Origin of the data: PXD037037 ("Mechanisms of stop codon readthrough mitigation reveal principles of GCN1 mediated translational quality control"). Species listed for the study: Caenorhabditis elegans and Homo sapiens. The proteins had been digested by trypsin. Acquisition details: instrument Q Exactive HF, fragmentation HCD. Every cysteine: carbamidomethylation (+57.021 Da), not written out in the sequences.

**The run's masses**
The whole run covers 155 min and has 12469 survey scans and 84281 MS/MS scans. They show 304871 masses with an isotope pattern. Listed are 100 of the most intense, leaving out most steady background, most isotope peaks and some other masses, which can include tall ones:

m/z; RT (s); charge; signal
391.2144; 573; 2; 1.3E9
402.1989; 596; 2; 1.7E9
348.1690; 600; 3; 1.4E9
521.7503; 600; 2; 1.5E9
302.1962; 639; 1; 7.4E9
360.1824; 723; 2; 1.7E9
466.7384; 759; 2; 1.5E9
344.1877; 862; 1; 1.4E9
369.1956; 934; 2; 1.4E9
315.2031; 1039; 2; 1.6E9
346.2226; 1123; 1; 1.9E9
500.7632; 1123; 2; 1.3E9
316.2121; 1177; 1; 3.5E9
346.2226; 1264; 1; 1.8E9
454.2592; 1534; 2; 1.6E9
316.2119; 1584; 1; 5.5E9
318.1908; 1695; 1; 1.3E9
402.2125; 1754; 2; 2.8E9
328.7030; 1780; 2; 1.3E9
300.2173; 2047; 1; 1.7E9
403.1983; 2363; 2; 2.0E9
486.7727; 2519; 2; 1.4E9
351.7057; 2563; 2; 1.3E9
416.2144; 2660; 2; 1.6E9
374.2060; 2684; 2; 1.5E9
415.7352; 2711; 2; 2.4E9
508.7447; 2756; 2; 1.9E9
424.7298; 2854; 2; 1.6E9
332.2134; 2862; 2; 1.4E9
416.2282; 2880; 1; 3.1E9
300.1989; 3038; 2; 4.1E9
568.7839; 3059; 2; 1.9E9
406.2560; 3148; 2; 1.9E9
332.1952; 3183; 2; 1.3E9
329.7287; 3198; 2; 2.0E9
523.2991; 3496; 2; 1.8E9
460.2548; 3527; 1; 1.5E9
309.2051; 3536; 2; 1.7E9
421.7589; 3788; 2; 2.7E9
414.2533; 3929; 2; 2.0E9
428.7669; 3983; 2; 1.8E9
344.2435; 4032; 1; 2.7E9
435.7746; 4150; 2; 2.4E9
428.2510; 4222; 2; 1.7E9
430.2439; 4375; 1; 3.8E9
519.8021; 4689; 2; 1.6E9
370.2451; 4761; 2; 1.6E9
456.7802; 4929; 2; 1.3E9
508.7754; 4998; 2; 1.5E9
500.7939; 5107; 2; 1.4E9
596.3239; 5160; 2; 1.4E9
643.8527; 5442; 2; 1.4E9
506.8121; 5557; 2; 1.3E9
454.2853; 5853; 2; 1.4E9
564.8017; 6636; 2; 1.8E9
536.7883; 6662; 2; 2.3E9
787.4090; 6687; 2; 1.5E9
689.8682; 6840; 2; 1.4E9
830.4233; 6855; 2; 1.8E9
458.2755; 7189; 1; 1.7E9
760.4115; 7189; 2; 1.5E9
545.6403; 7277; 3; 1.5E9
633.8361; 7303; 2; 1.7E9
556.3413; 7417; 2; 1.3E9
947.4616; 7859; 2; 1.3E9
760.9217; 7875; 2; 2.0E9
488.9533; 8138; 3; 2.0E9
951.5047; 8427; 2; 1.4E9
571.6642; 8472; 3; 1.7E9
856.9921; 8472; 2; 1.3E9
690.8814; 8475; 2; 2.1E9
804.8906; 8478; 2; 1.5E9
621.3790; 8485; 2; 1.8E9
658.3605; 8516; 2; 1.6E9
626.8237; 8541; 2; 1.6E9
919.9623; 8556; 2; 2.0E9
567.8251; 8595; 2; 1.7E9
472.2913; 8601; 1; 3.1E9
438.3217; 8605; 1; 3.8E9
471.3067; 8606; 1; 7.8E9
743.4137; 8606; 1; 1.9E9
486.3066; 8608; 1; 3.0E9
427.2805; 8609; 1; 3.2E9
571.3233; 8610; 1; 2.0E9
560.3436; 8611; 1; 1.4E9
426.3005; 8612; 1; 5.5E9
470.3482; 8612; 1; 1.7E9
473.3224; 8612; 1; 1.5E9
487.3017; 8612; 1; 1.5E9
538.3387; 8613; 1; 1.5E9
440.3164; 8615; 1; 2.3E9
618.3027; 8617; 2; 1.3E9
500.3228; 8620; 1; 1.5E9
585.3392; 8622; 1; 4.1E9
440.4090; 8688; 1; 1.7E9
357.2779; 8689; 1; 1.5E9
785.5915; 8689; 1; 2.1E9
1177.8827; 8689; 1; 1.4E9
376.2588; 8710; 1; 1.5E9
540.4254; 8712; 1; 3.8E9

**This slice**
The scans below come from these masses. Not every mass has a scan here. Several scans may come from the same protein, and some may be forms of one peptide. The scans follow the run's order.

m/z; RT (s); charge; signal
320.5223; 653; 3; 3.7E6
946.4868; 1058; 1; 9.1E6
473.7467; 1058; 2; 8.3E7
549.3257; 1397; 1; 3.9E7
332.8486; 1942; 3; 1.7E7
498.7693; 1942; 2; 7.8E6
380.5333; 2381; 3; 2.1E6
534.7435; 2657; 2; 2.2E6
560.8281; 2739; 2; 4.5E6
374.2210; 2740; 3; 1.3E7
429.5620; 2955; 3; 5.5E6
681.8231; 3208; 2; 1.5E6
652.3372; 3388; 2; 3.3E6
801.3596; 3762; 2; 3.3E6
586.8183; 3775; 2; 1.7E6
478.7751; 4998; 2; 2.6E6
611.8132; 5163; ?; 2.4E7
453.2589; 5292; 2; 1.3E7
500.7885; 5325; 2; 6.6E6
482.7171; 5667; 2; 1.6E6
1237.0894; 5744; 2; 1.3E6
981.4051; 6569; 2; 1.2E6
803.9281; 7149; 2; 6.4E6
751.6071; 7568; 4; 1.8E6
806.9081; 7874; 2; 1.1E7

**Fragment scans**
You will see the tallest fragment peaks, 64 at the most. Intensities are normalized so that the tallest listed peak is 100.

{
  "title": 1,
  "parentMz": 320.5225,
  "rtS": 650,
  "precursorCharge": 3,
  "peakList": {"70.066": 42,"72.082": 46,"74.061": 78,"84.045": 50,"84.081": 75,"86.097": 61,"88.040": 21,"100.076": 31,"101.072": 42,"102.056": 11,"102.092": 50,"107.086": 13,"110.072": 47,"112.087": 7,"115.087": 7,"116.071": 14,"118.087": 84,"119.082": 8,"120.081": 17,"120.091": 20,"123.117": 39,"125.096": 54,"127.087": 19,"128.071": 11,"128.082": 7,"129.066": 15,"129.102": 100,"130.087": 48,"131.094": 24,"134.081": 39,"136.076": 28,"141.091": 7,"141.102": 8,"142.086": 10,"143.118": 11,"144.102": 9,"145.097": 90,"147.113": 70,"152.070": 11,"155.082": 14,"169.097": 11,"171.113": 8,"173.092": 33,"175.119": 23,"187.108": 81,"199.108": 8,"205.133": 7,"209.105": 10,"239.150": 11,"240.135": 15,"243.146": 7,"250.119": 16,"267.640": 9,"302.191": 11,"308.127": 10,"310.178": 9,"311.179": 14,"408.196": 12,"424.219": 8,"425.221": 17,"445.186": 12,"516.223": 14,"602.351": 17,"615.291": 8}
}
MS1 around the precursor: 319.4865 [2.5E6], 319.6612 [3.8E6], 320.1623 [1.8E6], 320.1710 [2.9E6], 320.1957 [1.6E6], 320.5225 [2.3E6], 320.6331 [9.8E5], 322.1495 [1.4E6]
Fragment ions: -
Putative peptide: none found

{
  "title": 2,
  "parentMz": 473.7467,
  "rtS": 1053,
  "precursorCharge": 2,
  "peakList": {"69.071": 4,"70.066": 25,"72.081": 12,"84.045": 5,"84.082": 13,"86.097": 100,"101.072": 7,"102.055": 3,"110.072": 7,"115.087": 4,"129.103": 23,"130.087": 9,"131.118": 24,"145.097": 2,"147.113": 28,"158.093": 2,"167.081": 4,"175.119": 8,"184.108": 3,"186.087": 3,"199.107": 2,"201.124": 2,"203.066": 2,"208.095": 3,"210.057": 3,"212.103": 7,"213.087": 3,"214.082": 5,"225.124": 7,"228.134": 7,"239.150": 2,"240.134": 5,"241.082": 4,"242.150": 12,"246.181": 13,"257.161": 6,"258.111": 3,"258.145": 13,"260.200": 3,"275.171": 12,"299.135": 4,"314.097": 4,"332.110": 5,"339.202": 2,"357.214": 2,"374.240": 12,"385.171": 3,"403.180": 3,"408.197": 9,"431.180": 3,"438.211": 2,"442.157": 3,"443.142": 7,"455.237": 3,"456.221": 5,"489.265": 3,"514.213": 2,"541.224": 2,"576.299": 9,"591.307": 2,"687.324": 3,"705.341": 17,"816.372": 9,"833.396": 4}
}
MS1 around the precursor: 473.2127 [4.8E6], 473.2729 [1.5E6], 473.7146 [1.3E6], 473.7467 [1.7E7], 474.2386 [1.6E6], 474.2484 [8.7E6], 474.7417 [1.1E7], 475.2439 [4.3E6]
Fragment ions:
  147.113 y1+
  275.171 y2+
  374.240 y3+
  489.265 y4+
  576.299 y5+
  705.341 y6+
  833.396 y7+
  242.150 b2+
  129.103 y1-H2O+
  130.087 y1-NH3+
  257.161 y2-H2O+
  258.145 y2-NH3+
  357.214 y3-NH3+
  687.324 y6-H2O+
  816.372 y7-NH3+
  408.197 y7-H2O++
  225.124 b2-NH3+
  203.066 internal-SD
  228.134 internal-VQ
  314.097 internal-ESD-H2O
  332.110 internal-ESD
  431.180 internal-ESDV
  72.081 imm(V)
  84.045 imm(E-H2O)
  84.082 imm(K-NH3)
  86.097 imm(L/I)
  101.072 imm(Q)
  102.055 imm(E)
Putative peptide: IQESDVQK [99%]

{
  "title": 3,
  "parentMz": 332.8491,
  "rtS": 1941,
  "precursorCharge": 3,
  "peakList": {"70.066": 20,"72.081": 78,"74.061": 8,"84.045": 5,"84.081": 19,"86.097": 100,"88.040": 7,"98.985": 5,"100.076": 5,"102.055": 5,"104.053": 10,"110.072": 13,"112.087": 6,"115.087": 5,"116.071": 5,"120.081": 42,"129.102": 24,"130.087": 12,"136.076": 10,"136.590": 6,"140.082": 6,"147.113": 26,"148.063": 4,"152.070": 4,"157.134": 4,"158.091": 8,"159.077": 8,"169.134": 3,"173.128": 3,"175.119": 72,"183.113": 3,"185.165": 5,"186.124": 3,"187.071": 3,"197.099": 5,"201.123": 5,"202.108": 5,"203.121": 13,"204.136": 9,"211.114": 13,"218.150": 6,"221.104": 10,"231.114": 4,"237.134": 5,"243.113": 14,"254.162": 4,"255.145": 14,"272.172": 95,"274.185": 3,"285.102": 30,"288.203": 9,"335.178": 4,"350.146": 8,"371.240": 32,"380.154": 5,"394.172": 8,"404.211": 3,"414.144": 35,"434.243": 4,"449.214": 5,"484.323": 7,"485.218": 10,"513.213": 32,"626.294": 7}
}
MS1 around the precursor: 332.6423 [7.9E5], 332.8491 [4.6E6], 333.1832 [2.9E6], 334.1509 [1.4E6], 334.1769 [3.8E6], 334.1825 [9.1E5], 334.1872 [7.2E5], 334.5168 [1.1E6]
Fragment ions:
  175.119 y1+
  272.172 y2+
  136.590 y2++
  371.240 y3+
  186.124 y3++
  484.323 y4+
  285.102 b2+
  414.144 b3+
  513.213 b4+
  626.294 b5+
  158.091 y1-NH3+
  254.162 y2-H2O+
  255.145 y2-NH3+
  221.104 b2-CH4SO+
  350.146 b3-CH4SO+
  449.214 b4-CH4SO+
  485.218 a4+
  70.066 imm(P)
  72.081 imm(V)
  84.045 imm(E-H2O)
  86.097 imm(L/I)
  102.055 imm(E)
  104.053 imm(M)
  110.072 imm(H)
  112.087 imm(R-NH3)
Putative peptide: M[Oxidation]HEVIVPR [99%]

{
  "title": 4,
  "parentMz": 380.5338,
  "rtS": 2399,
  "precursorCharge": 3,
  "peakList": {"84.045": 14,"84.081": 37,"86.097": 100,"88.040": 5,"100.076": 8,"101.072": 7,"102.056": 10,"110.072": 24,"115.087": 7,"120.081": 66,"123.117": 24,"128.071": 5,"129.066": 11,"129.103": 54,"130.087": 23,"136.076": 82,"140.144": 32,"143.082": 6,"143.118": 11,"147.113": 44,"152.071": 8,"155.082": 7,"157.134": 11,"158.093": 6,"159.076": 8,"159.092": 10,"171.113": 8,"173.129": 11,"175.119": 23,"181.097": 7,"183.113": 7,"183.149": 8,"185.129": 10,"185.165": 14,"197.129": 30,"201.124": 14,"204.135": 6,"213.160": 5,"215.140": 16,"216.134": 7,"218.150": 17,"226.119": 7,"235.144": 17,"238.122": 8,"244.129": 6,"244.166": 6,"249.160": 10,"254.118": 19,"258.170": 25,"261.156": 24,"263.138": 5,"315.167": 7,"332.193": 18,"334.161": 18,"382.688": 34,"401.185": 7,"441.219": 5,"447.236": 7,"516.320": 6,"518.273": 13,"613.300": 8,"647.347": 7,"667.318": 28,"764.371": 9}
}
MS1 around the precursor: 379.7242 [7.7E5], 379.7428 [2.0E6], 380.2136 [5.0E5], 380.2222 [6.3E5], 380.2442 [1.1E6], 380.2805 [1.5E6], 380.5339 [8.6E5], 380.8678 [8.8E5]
Fragment ions:
  175.119 y1+
  441.219 y3+
  667.318 y5+
  334.161 y5++
  764.371 y6+
  382.688 y6++
  263.138 b2+
  158.093 y1-NH3+
  235.144 a2+
  84.045 imm(E-H2O)
  86.097 imm(L/I)
  102.056 imm(E)
  110.072 imm(H)
  136.076 imm(Y)
Putative peptide: VYLPPEHER [98%]

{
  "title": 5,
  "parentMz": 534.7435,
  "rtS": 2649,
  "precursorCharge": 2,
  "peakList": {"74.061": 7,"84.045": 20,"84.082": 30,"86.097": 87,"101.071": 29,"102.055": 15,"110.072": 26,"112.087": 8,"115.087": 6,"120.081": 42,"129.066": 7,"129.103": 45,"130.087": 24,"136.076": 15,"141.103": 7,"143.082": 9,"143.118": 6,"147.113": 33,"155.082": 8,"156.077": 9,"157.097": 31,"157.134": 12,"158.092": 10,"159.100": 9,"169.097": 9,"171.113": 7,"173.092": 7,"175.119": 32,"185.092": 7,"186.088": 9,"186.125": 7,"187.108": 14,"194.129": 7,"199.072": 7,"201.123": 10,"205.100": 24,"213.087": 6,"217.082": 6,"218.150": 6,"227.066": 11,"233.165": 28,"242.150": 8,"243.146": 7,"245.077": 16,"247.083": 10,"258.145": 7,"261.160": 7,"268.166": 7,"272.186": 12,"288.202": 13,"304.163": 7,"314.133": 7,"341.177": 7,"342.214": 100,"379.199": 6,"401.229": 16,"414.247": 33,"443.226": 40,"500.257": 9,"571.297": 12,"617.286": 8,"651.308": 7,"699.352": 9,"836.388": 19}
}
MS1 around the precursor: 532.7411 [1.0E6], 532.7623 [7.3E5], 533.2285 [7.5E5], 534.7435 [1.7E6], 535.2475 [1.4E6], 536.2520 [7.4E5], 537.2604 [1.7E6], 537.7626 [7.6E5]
Fragment ions:
  175.119 y1+
  304.163 y2+
  651.308 y5+
  836.388 y7+
  158.092 y1-NH3+
  74.061 a1+
  205.100 a2+
  84.045 imm(E-H2O)
  101.071 imm(Q)
  102.055 imm(E)
  112.087 imm(R-NH3)
  120.081 imm(F)
Putative peptide: TMGQAFEER [90%]

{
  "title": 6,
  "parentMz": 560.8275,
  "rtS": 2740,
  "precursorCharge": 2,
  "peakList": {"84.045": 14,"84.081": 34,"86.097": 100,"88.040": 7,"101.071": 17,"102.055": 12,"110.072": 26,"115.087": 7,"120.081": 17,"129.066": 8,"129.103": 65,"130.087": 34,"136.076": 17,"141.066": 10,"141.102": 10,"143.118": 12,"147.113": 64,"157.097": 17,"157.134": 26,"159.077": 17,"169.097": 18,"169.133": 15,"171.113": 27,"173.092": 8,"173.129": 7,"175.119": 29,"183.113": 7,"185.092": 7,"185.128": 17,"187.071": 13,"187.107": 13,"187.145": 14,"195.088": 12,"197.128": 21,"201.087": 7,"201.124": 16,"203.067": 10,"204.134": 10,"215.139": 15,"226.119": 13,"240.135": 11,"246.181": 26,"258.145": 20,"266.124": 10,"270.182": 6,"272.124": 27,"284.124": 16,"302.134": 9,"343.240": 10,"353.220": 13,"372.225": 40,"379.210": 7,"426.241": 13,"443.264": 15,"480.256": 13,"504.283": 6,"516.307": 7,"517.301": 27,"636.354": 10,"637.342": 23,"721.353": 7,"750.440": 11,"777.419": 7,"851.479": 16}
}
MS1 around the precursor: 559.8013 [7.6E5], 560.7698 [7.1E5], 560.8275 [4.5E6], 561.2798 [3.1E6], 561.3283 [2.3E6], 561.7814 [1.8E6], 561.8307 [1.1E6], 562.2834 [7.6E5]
Fragment ions:
  147.113 y1+
  372.225 y3+
  443.264 y4+
  637.342 y6+
  851.479 y8+
  426.241 y8++
  504.283 y10++
  171.113 b2+
  270.182 b3+
  129.103 y1-H2O+
  130.087 y1-NH3+
  258.145 y2-NH3+
  353.220 b4-H2O+
  143.118 a2+
  266.124 internal-GHA
  379.210 internal-IGHA
  84.045 imm(Q-NH3)
  84.081 imm(K-NH3)
  86.097 imm(L/I)
  101.071 imm(Q)
  110.072 imm(H)
Putative peptide: IGVTIGHAPQK [99%]

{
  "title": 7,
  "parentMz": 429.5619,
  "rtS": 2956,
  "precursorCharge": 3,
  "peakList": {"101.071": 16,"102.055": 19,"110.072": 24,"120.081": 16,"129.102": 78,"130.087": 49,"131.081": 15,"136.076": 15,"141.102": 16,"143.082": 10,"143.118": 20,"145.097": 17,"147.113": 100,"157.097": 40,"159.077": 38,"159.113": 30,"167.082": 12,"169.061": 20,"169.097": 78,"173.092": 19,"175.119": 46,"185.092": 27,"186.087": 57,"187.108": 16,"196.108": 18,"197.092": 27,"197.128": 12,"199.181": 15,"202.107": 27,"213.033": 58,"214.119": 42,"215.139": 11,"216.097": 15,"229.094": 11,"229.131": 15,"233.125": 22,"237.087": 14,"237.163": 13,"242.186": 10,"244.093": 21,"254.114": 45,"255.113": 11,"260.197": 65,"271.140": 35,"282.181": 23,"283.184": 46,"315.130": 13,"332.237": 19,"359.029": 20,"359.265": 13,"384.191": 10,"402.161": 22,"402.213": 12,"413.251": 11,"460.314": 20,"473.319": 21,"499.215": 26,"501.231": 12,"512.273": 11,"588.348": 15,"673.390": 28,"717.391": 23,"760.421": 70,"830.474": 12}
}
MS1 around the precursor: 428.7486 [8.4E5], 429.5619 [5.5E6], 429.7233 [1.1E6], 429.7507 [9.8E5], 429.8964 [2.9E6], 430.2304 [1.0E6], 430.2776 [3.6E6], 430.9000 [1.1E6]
Fragment ions:
  147.113 y1+
  473.319 y4+
  237.163 y4++
  588.348 y5+
  717.391 y6+
  830.474 y7+
  214.119 b2+
  129.102 y1-H2O+
  130.087 y1-NH3+
  187.108 y2-NH3+
  196.108 b2-H2O+
  197.092 b2-NH3+
  102.055 imm(E)
Putative peptide: VNNELEDLRGK [99%]

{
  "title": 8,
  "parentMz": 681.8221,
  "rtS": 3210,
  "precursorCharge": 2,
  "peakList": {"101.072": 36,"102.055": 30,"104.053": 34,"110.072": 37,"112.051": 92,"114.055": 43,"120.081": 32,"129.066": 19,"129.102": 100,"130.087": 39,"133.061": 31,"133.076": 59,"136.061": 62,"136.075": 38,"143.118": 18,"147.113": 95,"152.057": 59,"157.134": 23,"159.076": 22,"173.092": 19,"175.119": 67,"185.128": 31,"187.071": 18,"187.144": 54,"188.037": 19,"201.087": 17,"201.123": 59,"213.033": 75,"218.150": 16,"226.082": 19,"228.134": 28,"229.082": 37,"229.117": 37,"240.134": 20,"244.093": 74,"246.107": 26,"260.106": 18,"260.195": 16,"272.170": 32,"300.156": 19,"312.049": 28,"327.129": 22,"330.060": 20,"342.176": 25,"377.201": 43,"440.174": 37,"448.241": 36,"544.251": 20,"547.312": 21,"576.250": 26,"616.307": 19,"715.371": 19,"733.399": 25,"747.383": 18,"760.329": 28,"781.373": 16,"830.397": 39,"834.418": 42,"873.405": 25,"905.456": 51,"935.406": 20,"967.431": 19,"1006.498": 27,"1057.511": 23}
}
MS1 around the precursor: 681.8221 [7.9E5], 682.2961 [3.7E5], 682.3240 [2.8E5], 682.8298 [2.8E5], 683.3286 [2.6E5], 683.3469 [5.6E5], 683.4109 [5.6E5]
Fragment ions:
  147.113 y1+
  377.201 y3+
  448.241 y4+
  547.312 y5+
  747.383 y7+
  834.418 y8+
  905.456 y9+
  1006.498 y10+
  114.055 b1+
  229.082 b2+
  129.102 y1-H2O+
  130.087 y1-NH3+
  440.174 b4-H2O+
  201.087 a2+
  300.156 internal-AEV
  101.072 imm(Q)
  102.055 imm(E)
Putative peptide: [Acetyl]-ADQTASAEVATEK [99%]

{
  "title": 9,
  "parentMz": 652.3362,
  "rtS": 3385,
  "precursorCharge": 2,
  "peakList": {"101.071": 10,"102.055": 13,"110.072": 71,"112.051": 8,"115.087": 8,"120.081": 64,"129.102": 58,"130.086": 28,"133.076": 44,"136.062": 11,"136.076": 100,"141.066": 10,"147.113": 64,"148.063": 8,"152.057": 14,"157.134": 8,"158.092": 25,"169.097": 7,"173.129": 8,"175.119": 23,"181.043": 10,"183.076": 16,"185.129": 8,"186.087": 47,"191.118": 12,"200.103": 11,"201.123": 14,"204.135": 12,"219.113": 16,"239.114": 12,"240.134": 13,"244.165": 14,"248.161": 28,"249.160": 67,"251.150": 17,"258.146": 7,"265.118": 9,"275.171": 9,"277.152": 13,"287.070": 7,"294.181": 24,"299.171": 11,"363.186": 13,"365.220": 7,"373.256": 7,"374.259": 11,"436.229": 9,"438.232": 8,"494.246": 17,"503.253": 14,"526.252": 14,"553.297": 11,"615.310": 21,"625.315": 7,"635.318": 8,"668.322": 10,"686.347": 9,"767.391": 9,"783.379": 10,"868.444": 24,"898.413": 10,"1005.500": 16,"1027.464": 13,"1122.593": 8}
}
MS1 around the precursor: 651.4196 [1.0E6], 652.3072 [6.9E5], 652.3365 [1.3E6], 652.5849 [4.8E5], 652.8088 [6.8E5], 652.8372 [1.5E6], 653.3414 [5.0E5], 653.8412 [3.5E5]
Fragment ions:
  147.113 y1+
  294.181 y2+
  365.220 y3+
  553.297 y5+
  668.322 y6+
  767.391 y7+
  868.444 y8+
  1005.500 y9+
  503.253 y9++
  186.087 b2+
  299.171 b3+
  436.229 b4+
  129.102 y1-H2O+
  130.086 y1-NH3+
  277.152 y2-NH3+
  494.246 y9-H2O++
  158.092 a2+
  110.072 imm(H)
  120.081 imm(F)
Putative peptide: NALHTVDSTAFK [99%]

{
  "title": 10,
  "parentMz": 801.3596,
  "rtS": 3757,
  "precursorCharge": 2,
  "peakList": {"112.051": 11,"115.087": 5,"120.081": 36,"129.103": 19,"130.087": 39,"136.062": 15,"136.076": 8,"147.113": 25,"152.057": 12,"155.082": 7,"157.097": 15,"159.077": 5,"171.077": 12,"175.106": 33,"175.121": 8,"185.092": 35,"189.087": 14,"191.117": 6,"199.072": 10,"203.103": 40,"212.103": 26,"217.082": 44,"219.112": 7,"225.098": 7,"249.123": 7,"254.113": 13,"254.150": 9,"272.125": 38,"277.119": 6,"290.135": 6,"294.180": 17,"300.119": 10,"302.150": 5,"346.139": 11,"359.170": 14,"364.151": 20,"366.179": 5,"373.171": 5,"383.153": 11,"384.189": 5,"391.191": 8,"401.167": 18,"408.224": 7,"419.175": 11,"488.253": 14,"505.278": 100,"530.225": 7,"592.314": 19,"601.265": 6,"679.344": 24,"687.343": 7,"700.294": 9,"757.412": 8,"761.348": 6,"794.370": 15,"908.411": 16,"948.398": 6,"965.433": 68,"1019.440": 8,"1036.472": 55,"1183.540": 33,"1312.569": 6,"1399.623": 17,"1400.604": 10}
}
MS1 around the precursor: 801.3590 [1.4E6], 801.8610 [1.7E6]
Fragment ions:
  147.113 y1+
  294.180 y2+
  408.224 y3+
  505.278 y4+
  592.314 y5+
  679.344 y6+
  794.370 y7+
  908.411 y8+
  965.433 y9+
  1036.472 y10+
  1183.540 y11+
  1312.569 y12+
  1399.623 y13+
  203.103 b2+
  290.135 b3+
  419.175 b4+
  129.103 y1-H2O+
  130.087 y1-NH3+
  488.253 y4-NH3+
  948.398 y9-NH3+
  1019.440 y10-NH3+
  185.092 b2-H2O+
  272.125 b3-H2O+
  401.167 b4-H2O+
  175.106 a2+
  171.077 internal-TS-H2O
  189.087 internal-TS
  191.117 internal-FA-CO
  199.072 internal-SE-H2O
  212.103 internal-PN
  217.082 internal-SE
  219.112 internal-FA
  249.123 internal-EF-CO
  277.119 internal-EF
  346.139 internal-SEF-H2O
  359.170 internal-PNF
  364.151 internal-SEF
  120.081 imm(F)
Putative peptide: TTSEFAGNDSSPNFK [99%]

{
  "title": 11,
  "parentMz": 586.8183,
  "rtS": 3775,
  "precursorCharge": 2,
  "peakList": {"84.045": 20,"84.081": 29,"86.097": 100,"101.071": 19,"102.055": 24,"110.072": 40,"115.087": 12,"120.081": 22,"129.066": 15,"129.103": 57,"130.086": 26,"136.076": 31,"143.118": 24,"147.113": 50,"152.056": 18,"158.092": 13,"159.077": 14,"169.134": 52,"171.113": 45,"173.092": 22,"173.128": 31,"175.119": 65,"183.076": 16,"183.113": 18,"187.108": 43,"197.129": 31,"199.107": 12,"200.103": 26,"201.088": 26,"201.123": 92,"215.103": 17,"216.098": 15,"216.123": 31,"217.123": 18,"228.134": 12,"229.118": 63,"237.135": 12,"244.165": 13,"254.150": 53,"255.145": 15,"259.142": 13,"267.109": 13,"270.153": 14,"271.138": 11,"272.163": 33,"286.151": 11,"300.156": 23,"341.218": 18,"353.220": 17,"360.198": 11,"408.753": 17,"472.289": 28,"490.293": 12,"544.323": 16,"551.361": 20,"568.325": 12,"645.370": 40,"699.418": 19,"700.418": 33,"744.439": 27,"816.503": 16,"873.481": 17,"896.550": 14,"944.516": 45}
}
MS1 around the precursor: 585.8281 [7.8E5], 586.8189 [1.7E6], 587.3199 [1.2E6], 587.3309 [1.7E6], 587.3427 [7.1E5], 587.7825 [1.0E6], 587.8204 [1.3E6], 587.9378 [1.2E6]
Fragment ions:
  175.119 y1+
  360.198 y3+
  544.323 y5+
  645.370 y6+
  744.439 y7+
  873.481 y8+
  944.516 y9+
  229.118 b2+
  300.156 b3+
  158.092 y1-NH3+
  286.151 y2-NH3+
  201.123 a2+
  272.163 a3+
  84.045 imm(E-H2O)
  86.097 imm(L/I)
  101.071 imm(Q)
  102.055 imm(E)
Putative peptide: VEAEVTALGQR [99%]

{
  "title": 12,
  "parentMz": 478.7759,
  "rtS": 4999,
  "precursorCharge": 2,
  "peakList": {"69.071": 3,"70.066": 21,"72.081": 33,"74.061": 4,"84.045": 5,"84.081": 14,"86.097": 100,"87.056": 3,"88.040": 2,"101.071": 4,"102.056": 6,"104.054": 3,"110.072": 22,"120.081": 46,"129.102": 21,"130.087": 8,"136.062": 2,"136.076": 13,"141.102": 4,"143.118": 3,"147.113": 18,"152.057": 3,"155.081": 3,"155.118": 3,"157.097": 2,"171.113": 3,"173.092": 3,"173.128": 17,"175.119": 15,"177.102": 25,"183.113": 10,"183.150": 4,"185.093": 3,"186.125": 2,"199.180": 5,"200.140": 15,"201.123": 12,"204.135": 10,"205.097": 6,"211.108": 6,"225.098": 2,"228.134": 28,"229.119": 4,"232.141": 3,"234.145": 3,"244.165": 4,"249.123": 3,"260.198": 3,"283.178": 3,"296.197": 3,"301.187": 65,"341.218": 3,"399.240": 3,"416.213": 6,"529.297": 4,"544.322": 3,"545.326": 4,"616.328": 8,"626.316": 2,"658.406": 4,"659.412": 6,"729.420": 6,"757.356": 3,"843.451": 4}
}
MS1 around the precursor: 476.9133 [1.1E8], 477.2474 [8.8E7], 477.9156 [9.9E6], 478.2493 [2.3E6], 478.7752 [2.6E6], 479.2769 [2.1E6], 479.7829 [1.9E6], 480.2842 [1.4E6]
Fragment ions:
  147.113 y1+
  204.135 y2+
  301.187 y3+
  416.213 y4+
  529.297 y5+
  616.328 y6+
  729.420 y7+
  843.451 y8+
  228.134 b2+
  341.218 b3+
  129.102 y1-H2O+
  130.087 y1-NH3+
  186.125 y2-H2O+
  283.178 y3-H2O+
  211.108 b2-NH3+
  200.140 a2+
  155.081 internal-PG
  173.128 internal-LS-CO
  183.113 internal-LS-H2O
  201.123 internal-LS
  229.119 internal-ID
  70.066 imm(P)
  84.081 imm(K-NH3)
  86.097 imm(L/I)
  87.056 imm(N)
  88.040 imm(D)
Putative peptide: INLSIDPGK [99%]

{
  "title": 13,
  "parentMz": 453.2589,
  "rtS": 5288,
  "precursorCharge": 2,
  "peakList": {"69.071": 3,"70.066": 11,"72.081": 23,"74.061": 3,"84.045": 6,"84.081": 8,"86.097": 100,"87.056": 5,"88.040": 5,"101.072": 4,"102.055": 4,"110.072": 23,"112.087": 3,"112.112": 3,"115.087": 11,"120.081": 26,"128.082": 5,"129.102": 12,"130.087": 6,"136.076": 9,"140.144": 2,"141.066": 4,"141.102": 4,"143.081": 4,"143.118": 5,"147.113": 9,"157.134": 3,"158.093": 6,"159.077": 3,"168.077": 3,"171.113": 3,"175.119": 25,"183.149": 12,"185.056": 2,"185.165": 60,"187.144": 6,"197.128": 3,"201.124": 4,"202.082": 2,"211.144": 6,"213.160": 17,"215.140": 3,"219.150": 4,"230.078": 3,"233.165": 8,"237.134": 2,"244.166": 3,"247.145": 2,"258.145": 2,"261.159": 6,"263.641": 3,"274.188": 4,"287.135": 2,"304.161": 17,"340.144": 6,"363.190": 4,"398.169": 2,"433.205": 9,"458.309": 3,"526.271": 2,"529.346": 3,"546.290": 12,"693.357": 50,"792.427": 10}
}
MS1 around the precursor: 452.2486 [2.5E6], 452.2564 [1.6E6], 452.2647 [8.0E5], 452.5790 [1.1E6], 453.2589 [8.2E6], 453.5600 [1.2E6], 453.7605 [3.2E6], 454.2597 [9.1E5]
Fragment ions:
  175.119 y1+
  304.161 y2+
  433.205 y3+
  546.290 y4+
  693.357 y5+
  792.427 y6+
  213.160 b2+
  158.093 y1-NH3+
  287.135 y2-NH3+
  185.165 a2+
  219.150 internal-VF-CO
  233.165 internal-FL-CO
  247.145 internal-VF
  261.159 internal-FL
  72.081 imm(V)
  84.045 imm(E-H2O)
  86.097 imm(L/I)
  102.055 imm(E)
  112.087 imm(R-NH3)
  120.081 imm(F)
Putative peptide: IVFLEER [99%]

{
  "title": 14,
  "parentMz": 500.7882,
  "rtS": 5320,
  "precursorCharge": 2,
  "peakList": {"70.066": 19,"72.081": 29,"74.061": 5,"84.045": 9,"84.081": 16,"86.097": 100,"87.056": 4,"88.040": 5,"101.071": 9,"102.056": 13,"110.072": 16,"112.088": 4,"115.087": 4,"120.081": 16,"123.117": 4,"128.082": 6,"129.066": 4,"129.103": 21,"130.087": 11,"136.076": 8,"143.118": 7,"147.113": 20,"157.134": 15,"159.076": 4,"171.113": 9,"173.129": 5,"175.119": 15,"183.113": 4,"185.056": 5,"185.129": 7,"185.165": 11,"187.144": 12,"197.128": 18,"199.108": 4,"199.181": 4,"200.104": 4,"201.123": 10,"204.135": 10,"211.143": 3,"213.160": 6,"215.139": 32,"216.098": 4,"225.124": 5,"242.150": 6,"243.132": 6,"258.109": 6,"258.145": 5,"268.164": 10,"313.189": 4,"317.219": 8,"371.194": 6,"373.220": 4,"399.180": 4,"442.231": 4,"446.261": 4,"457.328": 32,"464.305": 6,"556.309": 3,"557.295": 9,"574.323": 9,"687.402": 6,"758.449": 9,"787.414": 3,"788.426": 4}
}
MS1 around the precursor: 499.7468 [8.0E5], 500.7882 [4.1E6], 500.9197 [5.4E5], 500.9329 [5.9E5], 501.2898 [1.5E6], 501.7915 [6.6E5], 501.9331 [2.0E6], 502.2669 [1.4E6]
Fragment ions:
  147.113 y1+
  204.135 y2+
  317.219 y3+
  446.261 y4+
  574.323 y5+
  687.402 y6+
  758.449 y7+
  243.132 b2+
  129.103 y1-H2O+
  130.087 y1-NH3+
  556.309 y5-H2O+
  557.295 y5-NH3+
  225.124 b2-H2O+
  102.056 a1+
  215.139 a2+
  313.189 internal-ALQ
  371.194 internal-LQE
  442.231 internal-ALQE
  84.045 imm(E-H2O)
  84.081 imm(K-NH3)
  86.097 imm(L/I)
  101.071 imm(Q)
Putative peptide: ELALQELGK [99%]

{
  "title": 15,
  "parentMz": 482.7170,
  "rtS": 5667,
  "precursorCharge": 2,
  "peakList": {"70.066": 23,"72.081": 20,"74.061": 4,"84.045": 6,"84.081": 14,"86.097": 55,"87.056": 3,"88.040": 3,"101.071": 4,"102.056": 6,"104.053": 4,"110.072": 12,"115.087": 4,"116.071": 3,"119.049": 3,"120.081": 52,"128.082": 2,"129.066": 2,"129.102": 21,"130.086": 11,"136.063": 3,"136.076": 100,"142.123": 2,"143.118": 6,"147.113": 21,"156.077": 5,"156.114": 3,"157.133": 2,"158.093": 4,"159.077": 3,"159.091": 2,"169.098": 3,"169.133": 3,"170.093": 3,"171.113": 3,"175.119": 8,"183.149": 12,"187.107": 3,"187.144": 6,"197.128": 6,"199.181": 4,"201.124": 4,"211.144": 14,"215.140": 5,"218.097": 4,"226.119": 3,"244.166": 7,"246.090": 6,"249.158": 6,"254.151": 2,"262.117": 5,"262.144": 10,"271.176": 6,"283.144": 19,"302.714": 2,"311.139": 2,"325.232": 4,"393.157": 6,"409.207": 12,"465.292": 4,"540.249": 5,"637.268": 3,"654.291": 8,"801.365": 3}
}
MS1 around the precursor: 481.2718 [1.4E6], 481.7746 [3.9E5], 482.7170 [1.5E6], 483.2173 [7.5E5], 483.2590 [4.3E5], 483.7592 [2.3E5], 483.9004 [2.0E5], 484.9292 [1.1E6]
Fragment ions:
  147.113 y1+
  262.144 y2+
  409.207 y3+
  540.249 y4+
  654.291 y5+
  801.365 y6+
  311.139 b2+
  129.102 y1-H2O+
  130.086 y1-NH3+
  262.117 y4-NH3++
  637.268 y5-NH3+
  283.144 a2+
  218.097 internal-NM-CO
  246.090 internal-NM
  393.157 internal-FNM
  84.081 imm(K-NH3)
  87.056 imm(N)
  88.040 imm(D)
  104.053 imm(M)
  120.081 imm(F)
  136.076 imm(Y)
Putative peptide: YFNMFDK [99%]

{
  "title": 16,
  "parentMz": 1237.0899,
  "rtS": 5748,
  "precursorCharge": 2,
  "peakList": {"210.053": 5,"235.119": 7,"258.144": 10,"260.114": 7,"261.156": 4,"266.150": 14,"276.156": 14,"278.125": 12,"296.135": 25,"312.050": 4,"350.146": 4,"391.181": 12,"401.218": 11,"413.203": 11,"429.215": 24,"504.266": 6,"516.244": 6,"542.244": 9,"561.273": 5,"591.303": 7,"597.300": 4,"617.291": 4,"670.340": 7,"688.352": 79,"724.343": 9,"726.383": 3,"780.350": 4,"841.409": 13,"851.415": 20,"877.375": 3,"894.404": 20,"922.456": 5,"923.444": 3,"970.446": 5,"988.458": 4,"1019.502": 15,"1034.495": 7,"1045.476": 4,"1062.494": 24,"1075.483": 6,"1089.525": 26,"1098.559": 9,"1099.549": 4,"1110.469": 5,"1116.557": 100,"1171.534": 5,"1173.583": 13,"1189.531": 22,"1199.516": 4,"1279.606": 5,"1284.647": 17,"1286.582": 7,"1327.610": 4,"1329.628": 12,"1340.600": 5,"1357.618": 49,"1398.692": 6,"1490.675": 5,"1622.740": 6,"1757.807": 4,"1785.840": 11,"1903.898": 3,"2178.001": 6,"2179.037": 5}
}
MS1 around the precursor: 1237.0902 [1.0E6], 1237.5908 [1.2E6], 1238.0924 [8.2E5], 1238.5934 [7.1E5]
Fragment ions:
  276.156 y2+
  391.181 y3+
  504.266 y4+
  591.303 y5+
  688.352 y6+
  851.415 y7+
  922.456 y8+
  1019.502 y9+
  1116.557 y10+
  1284.647 y12+
  1398.692 y13+
  1089.525 y20++
  296.135 b3+
  561.273 b6+
  724.343 b7+
  1075.483 b10+
  1189.531 b11+
  1286.582 b12+
  1357.618 b13+
  1622.740 b16+
  1785.840 b17+
  258.144 y2-H2O+
  670.340 y6-H2O+
  1098.559 y10-H2O+
  278.125 b3-H2O+
  894.404 b9-H2O+
  1340.600 b13-NH3+
  1329.628 a13+
  235.119 internal-HP
  266.150 internal-PPA
  413.203 internal-PSLD
  429.215 internal-PPAY
  516.244 internal-PPAYS
  542.244 internal-PSLDE
  597.300 internal-PAPPAY
  617.291 internal-PPAYST
Putative peptide: ASHPPAYSTYNPAPPAYPSLDEK [99%]

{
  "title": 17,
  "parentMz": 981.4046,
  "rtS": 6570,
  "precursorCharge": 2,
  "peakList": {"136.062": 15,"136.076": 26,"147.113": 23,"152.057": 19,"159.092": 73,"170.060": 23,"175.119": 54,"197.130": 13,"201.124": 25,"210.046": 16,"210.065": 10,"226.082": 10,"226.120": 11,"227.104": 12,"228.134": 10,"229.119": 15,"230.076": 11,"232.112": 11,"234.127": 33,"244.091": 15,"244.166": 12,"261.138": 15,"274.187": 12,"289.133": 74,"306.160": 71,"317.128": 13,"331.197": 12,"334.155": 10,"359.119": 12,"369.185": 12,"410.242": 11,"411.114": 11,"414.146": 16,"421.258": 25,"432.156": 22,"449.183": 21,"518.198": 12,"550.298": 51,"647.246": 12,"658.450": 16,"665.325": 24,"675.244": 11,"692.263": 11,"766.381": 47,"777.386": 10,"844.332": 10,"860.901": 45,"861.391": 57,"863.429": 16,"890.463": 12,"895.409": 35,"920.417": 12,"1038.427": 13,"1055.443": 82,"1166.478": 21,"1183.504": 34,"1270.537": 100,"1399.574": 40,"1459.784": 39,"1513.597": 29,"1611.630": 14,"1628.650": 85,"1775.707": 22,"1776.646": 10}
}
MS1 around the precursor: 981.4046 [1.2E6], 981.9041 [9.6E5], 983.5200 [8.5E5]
Fragment ions:
  175.119 y1+
  274.187 y2+
  421.258 y3+
  550.298 y4+
  665.325 y5+
  766.381 y6+
  895.409 y7+
  1055.443 y8+
  1183.504 y9+
  1270.537 y10+
  1399.574 y11+
  1628.650 y13+
  1775.707 y14+
  334.155 b2+
  449.183 b3+
  692.263 b5+
  1038.427 y8-NH3+
  1166.478 y9-NH3+
  1611.630 y13-NH3+
  675.244 b5-NH3+
  306.160 a2+
  226.082 internal-NE-H2O
  230.076 internal-DN
  244.091 internal-NE
  359.119 internal-DNE
  159.092 imm(W)
Putative peptide: WFDNESQCETDEFVR [99%]

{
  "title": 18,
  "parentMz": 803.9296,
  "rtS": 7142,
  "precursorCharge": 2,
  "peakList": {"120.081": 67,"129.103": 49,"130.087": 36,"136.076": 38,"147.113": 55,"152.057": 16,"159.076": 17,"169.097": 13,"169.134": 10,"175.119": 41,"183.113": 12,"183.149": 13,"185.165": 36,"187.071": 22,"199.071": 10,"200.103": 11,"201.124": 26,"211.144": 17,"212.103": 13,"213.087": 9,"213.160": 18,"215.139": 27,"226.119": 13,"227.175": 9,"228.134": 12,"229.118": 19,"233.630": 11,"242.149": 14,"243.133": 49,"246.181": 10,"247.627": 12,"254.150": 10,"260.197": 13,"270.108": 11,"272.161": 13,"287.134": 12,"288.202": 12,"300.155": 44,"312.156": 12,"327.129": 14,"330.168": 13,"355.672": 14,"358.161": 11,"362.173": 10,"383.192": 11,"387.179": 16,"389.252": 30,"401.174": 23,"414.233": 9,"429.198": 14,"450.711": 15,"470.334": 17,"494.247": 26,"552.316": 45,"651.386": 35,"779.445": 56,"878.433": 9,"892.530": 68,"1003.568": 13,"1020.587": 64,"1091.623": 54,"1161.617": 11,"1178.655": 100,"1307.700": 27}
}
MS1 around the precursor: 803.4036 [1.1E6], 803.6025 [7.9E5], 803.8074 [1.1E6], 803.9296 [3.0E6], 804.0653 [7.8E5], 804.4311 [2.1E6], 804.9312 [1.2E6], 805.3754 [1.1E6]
Fragment ions:
  175.119 y1+
  288.202 y2+
  389.252 y3+
  552.316 y4+
  651.386 y5+
  779.445 y6+
  892.530 y7+
  1020.587 y8+
  1091.623 y9+
  1178.655 y10+
  1307.700 y11+
  187.071 b2+
  300.155 b3+
  429.198 b4+
  1003.568 y8-NH3+
  1161.617 y10-NH3+
  159.076 a2+
  272.161 a3+
  200.103 internal-AQ
  201.124 internal-DL-CO
  215.139 internal-TL
  228.134 internal-QV
  229.118 internal-DL
  242.149 internal-QL
  243.133 internal-LE
  287.134 internal-SAQ
  312.156 internal-LES-H2O
  330.168 internal-LES
  358.161 internal-DLE
  136.076 imm(Y)
Putative peptide: ADLESAQLQVYTLR [99%]

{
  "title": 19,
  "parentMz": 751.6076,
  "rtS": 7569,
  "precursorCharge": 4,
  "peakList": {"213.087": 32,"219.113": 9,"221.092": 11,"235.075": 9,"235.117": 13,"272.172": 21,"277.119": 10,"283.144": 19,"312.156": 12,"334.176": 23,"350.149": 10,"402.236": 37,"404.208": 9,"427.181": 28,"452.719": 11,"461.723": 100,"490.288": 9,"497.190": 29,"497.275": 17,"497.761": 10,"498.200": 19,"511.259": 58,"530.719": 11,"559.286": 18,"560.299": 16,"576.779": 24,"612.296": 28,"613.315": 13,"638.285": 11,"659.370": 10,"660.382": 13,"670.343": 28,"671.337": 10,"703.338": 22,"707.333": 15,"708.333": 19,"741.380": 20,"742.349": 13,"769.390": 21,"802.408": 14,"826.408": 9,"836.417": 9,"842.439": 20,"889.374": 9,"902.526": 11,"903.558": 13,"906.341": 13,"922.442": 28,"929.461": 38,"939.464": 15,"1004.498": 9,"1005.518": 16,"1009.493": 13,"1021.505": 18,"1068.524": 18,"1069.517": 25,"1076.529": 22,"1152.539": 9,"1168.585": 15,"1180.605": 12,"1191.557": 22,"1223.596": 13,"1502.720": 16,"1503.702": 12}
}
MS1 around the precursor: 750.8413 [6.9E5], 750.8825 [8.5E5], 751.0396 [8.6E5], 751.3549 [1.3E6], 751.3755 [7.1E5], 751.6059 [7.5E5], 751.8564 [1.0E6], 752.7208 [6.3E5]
Fragment ions:
  272.172 y2+
  613.315 y5+
  670.343 y6+
  741.380 y7+
  842.439 y8+
  929.461 y9+
  1076.529 y10+
  1191.557 y11+
  703.338 y13++
  1502.720 y14+
  490.288 b4+
  404.208 b7++
  922.442 b8+
  461.723 b8++
  1021.505 b9+
  511.259 b9++
  1152.539 b10+
  576.779 b10++
  1223.596 b11+
  612.296 b11++
  452.719 b8-H2O++
  213.087 internal-PD
  219.113 internal-AF
  235.117 internal-PH
  277.119 internal-FE
  312.156 internal-PDV
  427.181 internal-PDVD
Putative peptide: RVPHTSEDVMAFEPDVDFSTAGGHFPR isolated at M+2 [99%]

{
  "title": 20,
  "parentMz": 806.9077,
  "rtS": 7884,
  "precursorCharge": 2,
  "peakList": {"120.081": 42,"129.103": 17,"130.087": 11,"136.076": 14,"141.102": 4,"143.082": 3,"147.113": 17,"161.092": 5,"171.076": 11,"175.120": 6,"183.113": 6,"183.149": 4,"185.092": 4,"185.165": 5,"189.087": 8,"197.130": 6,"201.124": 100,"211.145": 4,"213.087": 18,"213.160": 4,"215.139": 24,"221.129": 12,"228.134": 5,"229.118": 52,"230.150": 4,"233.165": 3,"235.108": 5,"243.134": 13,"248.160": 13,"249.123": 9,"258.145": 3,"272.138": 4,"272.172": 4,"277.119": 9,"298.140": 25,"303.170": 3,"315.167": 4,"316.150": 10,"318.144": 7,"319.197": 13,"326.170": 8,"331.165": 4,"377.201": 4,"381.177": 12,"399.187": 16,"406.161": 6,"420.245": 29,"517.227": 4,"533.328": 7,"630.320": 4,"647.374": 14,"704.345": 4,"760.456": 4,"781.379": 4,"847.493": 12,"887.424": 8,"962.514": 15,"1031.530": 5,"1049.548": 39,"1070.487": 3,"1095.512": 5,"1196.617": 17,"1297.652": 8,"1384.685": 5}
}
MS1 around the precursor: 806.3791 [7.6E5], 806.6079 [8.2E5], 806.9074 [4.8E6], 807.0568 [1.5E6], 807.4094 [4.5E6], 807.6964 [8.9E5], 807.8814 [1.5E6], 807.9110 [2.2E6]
Fragment ions:
  147.113 y1+
  248.160 y2+
  319.197 y3+
  420.245 y4+
  533.328 y5+
  647.374 y6+
  760.456 y7+
  847.493 y8+
  962.514 y9+
  1049.548 y10+
  1196.617 y11+
  1297.652 y12+
  1384.685 y13+
  229.118 b2+
  316.150 b3+
  129.103 y1-H2O+
  130.087 y1-NH3+
  230.150 y2-H2O+
  1031.530 y10-H2O+
  298.140 b3-H2O+
  399.187 b4-H2O+
  201.124 a2+
  161.092 internal-ST-CO
  171.076 internal-ST-H2O
  189.087 internal-ST
  197.130 internal-IT-H2O
  215.139 internal-IT
  221.129 internal-TF-CO
  228.134 internal-LN
  235.108 internal-FS
  249.123 internal-TF
  315.167 internal-SLN
  120.081 imm(F)
Putative peptide: DLSTFSDSLNITATK [99%]

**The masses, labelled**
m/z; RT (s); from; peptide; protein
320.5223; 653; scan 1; unlabelled; -
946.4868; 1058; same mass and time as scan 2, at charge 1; IQESDVQK; ucr-2.3
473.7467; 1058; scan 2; IQESDVQK; ucr-2.3
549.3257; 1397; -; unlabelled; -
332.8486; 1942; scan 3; M[Oxidation]HEVIVPR; mrpl-17
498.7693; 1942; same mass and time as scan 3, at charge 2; M[Oxidation]HEVIVPR; mrpl-17
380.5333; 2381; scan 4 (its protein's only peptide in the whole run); VYLPPEHER; Acetyl-coenzyme A transporter 1 (Q22816) (rests on one peptide)
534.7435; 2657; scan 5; TMGQAFEER; tnc-2
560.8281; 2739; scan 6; IGVTIGHAPQK; mrpl-17
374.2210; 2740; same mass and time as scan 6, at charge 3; IGVTIGHAPQK; mrpl-17
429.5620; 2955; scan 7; VNNELEDLRGK; ceh-44
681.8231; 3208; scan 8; [Acetyl]-ADQTASAEVATEK; dpy-30
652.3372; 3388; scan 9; NALHTVDSTAFK; golg-5
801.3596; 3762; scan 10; TTSEFAGNDSSPNFK; golg-5
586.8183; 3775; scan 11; VEAEVTALGQR; ceh-44
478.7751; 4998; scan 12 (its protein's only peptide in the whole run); INLSIDPGK; haf-7 (rests on one peptide)
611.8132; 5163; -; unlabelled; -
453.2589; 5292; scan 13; IVFLEER; ceh-44
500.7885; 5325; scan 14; ELALQELGK; fut-3
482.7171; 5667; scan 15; YFNMFDK; tnc-2
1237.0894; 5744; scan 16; ASHPPAYSTYNPAPPAYPSLDEK; Protein Skeletor (Q93535)
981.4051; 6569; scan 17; WFDNESQCETDEFVR; fut-3
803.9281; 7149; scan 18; ADLESAQLQVYTLR; golg-5
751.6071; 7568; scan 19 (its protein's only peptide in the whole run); RVPHTSEDVMAFEPDVDFSTAGGHFPR isolated at M+2; Acetyl-coenzyme A transporter 1 (Q22816) (rests on one peptide)
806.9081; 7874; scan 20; DLSTFSDSLNITATK; pcn-1

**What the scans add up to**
- Scans 3 and 6: 2 peptides of Large ribosomal subunit protein bL17m (mrpl-17, Q9N3F3). These scans cover residues 13-23 and 101-108 of its 194 residues.
- Scans 4 and 19: 2 peptides of Acetyl-coenzyme A transporter 1 (CELE_T26C5.3, Q22816). These scans cover residues 28-63 of its 607 residues.
- Scans 5 and 15: 2 peptides of Troponin C, isoform 2 (tnc-2, Q09665). These scans cover residues 23-29 and 46-54 of its 160 residues.
- Scans 7, 11 and 13: 3 peptides of Protein CASP (ceh-44, Q8IA98). These scans cover residues 20-30, 132-142 and 250-256 of its 621 residues.
- Scans 9, 10 and 18: 3 peptides of Golgin-84 (golg-5, P90970). These scans cover residues 121-135, 302-315 and 481-492 of its 530 residues.
- Scans 14 and 17: 2 peptides of Alpha-(1,3)-fucosyltransferase fut-3 (fut-3, G5EFP5). These scans cover residues 215-223 and 381-395 of its 400 residues.